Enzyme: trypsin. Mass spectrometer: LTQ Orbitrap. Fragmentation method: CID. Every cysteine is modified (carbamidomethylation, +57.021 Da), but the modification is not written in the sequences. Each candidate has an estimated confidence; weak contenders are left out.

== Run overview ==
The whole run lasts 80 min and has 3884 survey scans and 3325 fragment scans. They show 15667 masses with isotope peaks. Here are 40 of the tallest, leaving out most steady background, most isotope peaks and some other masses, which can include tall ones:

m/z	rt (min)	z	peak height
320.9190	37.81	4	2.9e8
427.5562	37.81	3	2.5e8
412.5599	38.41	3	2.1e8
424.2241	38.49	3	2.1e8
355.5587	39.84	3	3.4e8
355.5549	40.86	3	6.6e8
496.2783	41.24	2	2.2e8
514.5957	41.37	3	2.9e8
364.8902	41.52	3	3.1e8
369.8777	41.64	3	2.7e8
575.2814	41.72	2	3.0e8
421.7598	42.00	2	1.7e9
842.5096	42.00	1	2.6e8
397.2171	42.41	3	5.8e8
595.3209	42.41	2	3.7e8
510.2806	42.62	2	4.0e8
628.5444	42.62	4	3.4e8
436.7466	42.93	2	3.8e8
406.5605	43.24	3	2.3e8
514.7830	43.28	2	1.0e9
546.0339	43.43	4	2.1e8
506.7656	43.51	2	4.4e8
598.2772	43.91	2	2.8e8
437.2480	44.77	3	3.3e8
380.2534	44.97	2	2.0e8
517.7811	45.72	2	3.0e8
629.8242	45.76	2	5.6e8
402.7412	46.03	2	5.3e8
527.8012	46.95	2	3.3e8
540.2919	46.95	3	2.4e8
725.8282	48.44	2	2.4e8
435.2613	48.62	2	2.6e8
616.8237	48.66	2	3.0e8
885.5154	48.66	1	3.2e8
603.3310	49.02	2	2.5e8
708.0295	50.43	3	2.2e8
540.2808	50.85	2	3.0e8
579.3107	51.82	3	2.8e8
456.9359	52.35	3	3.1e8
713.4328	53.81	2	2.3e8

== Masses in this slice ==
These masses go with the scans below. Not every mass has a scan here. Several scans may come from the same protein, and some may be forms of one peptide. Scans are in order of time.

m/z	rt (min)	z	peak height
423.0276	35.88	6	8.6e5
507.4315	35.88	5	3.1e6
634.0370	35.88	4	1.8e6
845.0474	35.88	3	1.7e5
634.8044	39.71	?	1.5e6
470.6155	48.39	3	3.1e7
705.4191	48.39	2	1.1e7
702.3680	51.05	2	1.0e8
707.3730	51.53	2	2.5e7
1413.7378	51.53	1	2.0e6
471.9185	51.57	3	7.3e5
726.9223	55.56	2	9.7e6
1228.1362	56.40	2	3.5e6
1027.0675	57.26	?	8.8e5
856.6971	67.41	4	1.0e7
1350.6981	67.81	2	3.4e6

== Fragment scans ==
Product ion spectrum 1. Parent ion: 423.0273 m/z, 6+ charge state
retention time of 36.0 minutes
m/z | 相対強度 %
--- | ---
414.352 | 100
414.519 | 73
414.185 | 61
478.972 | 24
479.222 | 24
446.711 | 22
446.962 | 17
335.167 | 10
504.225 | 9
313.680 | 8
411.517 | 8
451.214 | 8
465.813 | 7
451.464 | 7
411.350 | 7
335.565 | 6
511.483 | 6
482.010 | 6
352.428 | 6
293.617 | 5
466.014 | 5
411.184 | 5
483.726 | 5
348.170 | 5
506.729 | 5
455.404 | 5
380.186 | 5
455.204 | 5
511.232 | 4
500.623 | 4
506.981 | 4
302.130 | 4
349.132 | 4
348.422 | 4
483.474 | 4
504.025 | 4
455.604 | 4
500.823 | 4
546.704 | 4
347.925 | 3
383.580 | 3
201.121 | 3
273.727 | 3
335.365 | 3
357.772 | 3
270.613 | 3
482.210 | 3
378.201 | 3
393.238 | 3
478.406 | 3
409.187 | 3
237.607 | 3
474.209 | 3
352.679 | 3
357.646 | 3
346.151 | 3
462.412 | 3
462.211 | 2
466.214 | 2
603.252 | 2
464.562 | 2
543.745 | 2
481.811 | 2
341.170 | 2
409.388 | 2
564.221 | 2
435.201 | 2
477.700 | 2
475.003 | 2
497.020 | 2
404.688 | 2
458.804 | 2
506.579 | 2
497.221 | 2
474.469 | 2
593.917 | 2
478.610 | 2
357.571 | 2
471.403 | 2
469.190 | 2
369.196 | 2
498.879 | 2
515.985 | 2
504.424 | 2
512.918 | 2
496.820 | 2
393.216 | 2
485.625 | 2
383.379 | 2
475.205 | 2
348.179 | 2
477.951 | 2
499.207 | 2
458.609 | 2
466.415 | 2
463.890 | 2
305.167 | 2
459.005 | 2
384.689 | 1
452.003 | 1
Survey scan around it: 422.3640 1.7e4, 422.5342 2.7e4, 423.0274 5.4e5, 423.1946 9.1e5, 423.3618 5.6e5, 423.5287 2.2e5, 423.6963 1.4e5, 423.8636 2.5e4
Proposed peptides: {"[-17.0265]-QPHQEEEHEQKEEHEWHRK": "90%"}
Peaks accounted for: 313.680 [y4++]; 378.201 [y5++ +E]; 341.170 [y7+++ +EH]; 346.151 [b3 +[-17.0265]-QPH]; 474.209 [b4 +Q]; 237.607 [b4++]; 603.252 [b5 +E]; 302.130 [b5++]; 564.221 [b9++]; 305.167 [y4-NH3++]; 369.196 [y5-H2O++]; 293.617 [b5-NH3++]; 357.646 [b6-H2O++]

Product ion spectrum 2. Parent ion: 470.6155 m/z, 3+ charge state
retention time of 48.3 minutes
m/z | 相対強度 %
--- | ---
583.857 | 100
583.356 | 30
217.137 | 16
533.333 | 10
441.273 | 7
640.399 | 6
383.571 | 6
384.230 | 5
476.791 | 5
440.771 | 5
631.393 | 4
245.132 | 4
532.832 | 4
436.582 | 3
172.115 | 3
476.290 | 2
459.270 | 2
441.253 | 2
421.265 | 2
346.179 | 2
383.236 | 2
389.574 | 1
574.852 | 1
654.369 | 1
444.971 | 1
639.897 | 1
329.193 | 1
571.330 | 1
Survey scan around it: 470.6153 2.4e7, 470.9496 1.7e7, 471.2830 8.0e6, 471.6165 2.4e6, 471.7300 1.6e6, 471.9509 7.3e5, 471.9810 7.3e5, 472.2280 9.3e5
Proposed peptides: {"MITLAIPVNKPGR": "99%"}
Peaks accounted for: 329.193 [y3 +PGR]; 571.330 [y5 +NK]; 384.230 [y7++ +PV]; 440.771 [y8++ +I]; 476.290 [y9++ +A]; 532.832 [y10++ +L]; 583.356 [y11++ +T]; 639.897 [y12++ +I]; 245.132 [b2 +MI]; 346.179 [b3 +T]; 441.253 [b4-H2O]; 217.137 [a2]

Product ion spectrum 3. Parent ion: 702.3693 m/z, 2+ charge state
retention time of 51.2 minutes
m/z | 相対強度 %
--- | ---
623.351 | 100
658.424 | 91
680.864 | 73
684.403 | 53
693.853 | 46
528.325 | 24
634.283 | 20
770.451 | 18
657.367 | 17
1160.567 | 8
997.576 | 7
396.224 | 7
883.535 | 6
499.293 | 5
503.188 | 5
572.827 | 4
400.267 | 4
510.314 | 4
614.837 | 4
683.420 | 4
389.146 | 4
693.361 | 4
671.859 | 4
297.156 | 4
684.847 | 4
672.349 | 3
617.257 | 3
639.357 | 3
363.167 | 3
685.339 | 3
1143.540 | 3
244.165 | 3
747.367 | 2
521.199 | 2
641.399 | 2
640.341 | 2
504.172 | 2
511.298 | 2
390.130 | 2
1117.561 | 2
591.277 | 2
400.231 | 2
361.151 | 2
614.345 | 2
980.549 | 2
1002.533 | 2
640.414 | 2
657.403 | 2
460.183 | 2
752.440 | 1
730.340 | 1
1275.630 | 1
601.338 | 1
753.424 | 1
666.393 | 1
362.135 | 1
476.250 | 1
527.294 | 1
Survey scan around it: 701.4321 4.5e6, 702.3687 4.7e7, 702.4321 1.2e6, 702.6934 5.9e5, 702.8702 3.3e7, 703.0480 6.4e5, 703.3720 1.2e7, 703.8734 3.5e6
Proposed peptides: no peptide assigned

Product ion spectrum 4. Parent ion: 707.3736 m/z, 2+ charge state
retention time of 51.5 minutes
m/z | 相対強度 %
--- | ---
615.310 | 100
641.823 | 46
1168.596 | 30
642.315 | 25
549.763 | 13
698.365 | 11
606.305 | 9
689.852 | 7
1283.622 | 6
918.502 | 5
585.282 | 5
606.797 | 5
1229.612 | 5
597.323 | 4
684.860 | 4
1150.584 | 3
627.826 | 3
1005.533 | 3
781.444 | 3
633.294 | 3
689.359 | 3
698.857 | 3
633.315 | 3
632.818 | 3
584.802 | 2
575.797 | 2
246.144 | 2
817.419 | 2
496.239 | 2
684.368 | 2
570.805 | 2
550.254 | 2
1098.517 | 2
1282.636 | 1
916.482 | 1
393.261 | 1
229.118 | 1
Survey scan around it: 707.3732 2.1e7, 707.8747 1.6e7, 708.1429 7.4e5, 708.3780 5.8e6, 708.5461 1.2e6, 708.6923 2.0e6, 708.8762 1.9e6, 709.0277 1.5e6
Proposed peptides: {"AIPSEVLAHSYNL": "99%"}
Peaks accounted for: 246.144 [y2 +NL]; 496.239 [y4 +SY]; 633.294 [y5 +H]; 817.419 [y7 +LA]; 916.482 [y8 +V]; 1229.612 [y11 +PSE]; 615.310 [y11++]; 597.323 [b6]; 781.444 [b8 +LA]; 918.502 [b9 +H]; 1005.533 [b10 +S]; 1168.596 [b11 +Y]; 584.802 [b11++]; 1282.636 [b12 +N]; 641.823 [b12++]; 229.118 [y2-NH3]; 606.305 [y11-H2O++]; 606.797 [y11-NH3++]; 1150.584 [b11-H2O]; 575.797 [b11-H2O++]; 632.818 [b12-H2O++]; 633.315 [b12-NH3++]; 698.365 [precursor-H2O++]; 698.857 [precursor-NH3++]

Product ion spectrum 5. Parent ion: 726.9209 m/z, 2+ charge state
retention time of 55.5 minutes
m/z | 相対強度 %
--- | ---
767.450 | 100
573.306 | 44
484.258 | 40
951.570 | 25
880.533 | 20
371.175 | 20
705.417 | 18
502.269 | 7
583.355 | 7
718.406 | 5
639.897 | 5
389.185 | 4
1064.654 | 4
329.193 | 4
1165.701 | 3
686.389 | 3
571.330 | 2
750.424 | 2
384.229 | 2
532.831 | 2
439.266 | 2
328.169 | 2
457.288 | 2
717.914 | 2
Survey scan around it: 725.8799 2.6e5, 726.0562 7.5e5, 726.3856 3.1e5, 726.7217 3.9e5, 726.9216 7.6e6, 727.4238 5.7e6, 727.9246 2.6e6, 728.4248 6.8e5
Compared with scan 2, this peptide measures about 43.00 Da heavier. Recurring here: scan 2's y3, y5, y7++, y10++, y11++ and y12++. Shifted by that mass: scan 2's b3 to 389.185.
Proposed peptides: {"[+43.0058]-MITLAIPVNKPGR": "90%"}
Peaks accounted for: 329.193 [y3 +PGR]; 457.288 [y4 +K]; 571.330 [y5 +N]; 767.450 [y7 +PV]; 384.229 [y7++]; 880.533 [y8 +I]; 951.570 [y9 +A]; 1064.654 [y10 +L]; 532.831 [y10++]; 1165.701 [y11 +T]; 583.355 [y11++]; 639.897 [y12++ +I]; 389.185 [b3 +[+43.0058]-MIT]; 502.269 [b4 +L]; 573.306 [b5 +A]; 686.389 [b6 +I]; 750.424 [y7-NH3]; 371.175 [b3-H2O]; 484.258 [b4-H2O]; 717.914 [precursor-H2O++]; 718.406 [precursor-NH3++]; 439.266 [internal PVNK]

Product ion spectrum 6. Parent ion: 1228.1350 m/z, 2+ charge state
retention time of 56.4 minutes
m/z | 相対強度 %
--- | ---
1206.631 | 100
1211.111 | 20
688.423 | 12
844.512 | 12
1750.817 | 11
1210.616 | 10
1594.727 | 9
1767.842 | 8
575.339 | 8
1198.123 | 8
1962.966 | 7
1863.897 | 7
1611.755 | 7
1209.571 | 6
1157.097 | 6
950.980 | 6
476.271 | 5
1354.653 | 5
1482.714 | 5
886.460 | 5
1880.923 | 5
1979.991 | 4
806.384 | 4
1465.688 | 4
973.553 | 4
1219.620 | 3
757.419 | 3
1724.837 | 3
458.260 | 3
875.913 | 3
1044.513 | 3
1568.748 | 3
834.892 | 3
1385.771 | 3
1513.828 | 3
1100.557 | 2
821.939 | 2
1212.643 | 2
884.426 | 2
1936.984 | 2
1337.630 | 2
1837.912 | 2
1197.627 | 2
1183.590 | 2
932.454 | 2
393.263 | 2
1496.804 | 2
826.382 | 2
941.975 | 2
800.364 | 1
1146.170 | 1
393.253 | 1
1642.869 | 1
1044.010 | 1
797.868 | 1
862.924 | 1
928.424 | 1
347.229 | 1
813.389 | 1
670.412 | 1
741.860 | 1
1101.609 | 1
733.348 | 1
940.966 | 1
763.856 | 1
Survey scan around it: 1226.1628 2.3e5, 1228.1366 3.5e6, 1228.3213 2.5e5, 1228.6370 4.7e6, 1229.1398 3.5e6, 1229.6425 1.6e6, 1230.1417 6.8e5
Proposed peptides: {"[+43.0058]-VLLGEEEEQRQQEGVIVELSK": "80%"}
Peaks accounted for: 347.229 [y3 +LSK]; 476.271 [y4 +E]; 575.339 [y5 +V]; 688.423 [y6 +I]; 844.512 [y8 +GV]; 973.553 [y9 +E]; 1101.609 [y10 +Q]; 1385.771 [y12 +RQ]; 1513.828 [y13 +Q]; 757.419 [y13++]; 1642.869 [y14 +E]; 821.939 [y14++]; 886.460 [y15++ +E]; 950.980 [y16++ +E]; 1044.010 [y18++ +GE]; 1100.557 [y19++ +L]; 1157.097 [y20++ +L]; 813.389 [b7]; 1354.653 [b11]; 1482.714 [b12 +Q]; 741.860 [b12++]; 1611.755 [b13 +E]; 806.384 [b13++]; 834.892 [b14++ +G]; 1767.842 [b15 +V]; 884.426 [b15++]; 1880.923 [b16 +I]; 940.966 [b16++]; 1979.991 [b17 +V]; 458.260 [y4-H2O]; 670.412 [y6-H2O]; 1212.643 [y11-NH3]; 1496.804 [y13-NH3]; 941.975 [y16-H2O++]; 1209.571 [b10-NH3]; 1337.630 [b11-NH3]; 1465.688 [b12-NH3]; 733.348 [b12-NH3++]; 1594.727 [b13-NH3]; 797.868 [b13-NH3++]; 826.382 [b14-NH3++]; 1750.817 [b15-NH3]; 875.913 [b15-NH3++]; 1863.897 [b16-NH3]; 932.454 [b16-NH3++]; 1962.966 [b17-NH3]; 1219.620 [precursor-NH3++]; 1044.513 [y18++ isotope]

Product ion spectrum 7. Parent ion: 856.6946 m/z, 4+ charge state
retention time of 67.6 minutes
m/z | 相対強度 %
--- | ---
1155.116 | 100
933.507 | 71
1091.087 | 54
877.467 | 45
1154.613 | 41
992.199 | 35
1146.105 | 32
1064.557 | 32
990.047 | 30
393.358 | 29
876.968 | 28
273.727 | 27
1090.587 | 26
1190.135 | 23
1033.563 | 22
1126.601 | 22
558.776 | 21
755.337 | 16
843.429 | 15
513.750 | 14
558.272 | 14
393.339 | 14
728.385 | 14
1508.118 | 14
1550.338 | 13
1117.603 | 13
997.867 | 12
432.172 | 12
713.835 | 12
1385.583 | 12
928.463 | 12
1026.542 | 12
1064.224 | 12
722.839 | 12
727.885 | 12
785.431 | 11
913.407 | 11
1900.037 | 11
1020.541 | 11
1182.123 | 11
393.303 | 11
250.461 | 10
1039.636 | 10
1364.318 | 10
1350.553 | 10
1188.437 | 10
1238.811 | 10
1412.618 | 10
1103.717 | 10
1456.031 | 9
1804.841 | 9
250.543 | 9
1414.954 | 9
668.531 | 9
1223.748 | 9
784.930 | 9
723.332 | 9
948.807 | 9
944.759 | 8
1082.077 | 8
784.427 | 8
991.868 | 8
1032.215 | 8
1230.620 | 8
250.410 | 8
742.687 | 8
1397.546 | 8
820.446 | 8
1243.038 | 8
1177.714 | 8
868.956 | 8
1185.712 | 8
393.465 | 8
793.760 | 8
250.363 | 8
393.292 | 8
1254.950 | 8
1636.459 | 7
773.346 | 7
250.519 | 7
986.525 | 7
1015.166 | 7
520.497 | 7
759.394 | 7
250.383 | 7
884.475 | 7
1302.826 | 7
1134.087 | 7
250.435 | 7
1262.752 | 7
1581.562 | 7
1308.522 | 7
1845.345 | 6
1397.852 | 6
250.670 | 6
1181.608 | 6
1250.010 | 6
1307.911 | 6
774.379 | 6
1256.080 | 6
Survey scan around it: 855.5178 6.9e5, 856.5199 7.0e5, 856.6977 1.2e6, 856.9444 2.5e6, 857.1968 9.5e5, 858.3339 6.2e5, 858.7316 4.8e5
Proposed peptides: {"TNDTPMIGTLAGANSLLNALPEEVIQHTFNLK with an M+1 precursor": "80%", "TNDTPMIGTLAGAN[+0.9840]SLLNALPEEVIQHTFNLK": "5%"}
The 1 Da shift has two readings: isotope or deamidation.
Peaks accounted for (first sequence): 727.885 [y12++]; 784.427 [y13++ +L]; 876.968 [y15++ +NA]; 933.507 [y16++ +L]; 990.047 [y17++ +L]; 1033.563 [y18++ +S]; 1090.587 [y19++ +N]; 1154.613 [y21++ +GA]; 1190.135 [y22++ +A]; 793.760 [y22+++]; 997.867 [y28+++]; 432.172 [b4]; 773.346 [b7 +PMI]; 1082.077 [y19-NH3++]; 1117.603 [y20-NH3++]; 1146.105 [y21-NH3++]; 1181.608 [y22-NH3++]; 755.337 [b7-H2O]; 913.407 [b9-H2O]; 728.385 [y12++ isotope]; 784.930 [y13++ isotope]; 785.431 [y13++ 2nd isotope]; 877.467 [y15++ isotope]; 1091.087 [y19++ isotope]; 1155.116 [y21++ isotope]

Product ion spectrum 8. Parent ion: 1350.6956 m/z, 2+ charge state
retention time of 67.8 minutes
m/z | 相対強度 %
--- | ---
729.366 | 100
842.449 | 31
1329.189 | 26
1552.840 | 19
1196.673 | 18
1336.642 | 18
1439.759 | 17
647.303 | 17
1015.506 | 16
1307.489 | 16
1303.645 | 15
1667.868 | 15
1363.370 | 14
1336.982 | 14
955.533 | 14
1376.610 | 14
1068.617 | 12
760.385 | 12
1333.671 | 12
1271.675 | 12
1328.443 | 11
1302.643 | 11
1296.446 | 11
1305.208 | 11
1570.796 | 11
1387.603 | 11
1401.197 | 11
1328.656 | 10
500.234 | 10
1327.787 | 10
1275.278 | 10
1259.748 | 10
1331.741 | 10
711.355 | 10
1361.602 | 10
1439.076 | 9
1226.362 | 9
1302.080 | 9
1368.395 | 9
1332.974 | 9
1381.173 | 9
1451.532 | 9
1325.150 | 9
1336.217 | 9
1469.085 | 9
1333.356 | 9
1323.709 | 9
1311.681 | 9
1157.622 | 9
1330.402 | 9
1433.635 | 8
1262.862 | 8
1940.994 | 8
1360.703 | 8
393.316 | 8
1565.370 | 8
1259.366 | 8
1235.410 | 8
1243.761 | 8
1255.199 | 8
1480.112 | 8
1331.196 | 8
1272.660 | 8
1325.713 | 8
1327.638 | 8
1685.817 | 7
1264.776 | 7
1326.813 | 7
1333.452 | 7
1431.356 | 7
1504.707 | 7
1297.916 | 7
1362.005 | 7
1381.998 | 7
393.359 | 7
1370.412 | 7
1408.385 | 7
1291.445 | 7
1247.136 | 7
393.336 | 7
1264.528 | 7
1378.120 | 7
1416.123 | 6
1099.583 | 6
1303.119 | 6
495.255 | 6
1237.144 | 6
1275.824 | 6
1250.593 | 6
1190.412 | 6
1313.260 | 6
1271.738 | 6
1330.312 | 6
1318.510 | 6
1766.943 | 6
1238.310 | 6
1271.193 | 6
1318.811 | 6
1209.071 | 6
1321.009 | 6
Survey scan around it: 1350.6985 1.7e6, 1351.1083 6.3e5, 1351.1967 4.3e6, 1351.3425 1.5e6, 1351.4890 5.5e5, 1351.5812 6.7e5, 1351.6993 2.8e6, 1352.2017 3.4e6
Proposed peptides: {"[+43.0058]-DLDIFLSSVDINEGALLLPHFNSK": "85%"}
Peaks accounted for: 495.255 [y4]; 729.366 [y6 +PH]; 842.449 [y7 +L]; 955.533 [y8 +L]; 1068.617 [y9 +L]; 1196.673 [y11 +GA]; 1325.713 [y12 +E]; 1439.759 [y13 +N]; 1552.840 [y14 +I]; 1667.868 [y15 +D]; 1766.943 [y16 +V]; 1940.994 [y18 +SS]; 1157.622 [y21++ +IFL]; 1271.675 [y23++ +LD]; 500.234 [b4]; 647.303 [b5 +F]; 760.385 [b6 +L]; 1504.707 [b13]; 711.355 [y6-H2O]; 1015.506 [b9-H2O]

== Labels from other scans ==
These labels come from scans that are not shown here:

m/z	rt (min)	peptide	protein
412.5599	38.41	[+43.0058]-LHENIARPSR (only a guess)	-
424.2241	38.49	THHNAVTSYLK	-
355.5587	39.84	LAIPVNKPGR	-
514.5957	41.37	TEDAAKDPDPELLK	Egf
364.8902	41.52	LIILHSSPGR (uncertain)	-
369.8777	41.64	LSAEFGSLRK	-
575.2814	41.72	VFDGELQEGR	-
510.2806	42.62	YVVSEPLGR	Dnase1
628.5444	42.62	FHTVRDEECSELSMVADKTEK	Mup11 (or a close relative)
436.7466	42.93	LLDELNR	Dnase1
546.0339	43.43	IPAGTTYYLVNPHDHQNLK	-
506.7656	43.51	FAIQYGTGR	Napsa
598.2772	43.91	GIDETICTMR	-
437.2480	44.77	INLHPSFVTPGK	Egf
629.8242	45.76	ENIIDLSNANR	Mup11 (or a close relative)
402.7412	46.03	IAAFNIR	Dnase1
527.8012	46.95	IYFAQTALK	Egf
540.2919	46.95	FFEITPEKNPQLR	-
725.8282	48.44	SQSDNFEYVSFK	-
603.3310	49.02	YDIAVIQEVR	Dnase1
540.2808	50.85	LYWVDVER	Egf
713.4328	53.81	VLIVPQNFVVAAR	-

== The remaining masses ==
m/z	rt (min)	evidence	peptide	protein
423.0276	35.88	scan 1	[-17.0265]-QPHQEEEHEQKEEHEWHRK	-
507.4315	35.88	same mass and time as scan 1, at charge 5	[-17.0265]-QPHQEEEHEQKEEHEWHRK	-
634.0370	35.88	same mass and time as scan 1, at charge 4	[-17.0265]-QPHQEEEHEQKEEHEWHRK	-
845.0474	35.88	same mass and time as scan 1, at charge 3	[-17.0265]-QPHQEEEHEQKEEHEWHRK	-
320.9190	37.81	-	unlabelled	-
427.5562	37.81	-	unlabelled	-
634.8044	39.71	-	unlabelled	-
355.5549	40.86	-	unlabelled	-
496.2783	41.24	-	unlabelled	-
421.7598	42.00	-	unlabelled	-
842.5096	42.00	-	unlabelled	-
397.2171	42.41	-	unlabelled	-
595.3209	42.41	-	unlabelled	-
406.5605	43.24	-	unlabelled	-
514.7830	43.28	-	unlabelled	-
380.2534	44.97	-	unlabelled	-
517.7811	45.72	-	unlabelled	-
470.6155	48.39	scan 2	MITLAIPVNKPGR	-
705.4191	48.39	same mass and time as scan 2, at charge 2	MITLAIPVNKPGR	-
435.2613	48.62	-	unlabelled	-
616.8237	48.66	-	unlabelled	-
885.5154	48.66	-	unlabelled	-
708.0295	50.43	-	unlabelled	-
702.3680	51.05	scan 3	unlabelled	-
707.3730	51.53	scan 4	AIPSEVLAHSYNL	-
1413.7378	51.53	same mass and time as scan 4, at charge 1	AIPSEVLAHSYNL	-
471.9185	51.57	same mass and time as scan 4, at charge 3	AIPSEVLAHSYNL	-
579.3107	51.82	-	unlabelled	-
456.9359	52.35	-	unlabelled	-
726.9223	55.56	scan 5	[+43.0058]-MITLAIPVNKPGR	-
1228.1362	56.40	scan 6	[+43.0058]-VLLGEEEEQRQQEGVIVELSK (uncertain)	-
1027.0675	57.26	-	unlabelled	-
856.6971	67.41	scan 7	TNDTPMIGTLAGANSLLNALPEEVIQHTFNLK with an M+1 precursor (uncertain)	-
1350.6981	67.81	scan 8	[+43.0058]-DLDIFLSSVDINEGALLLPHFNSK	-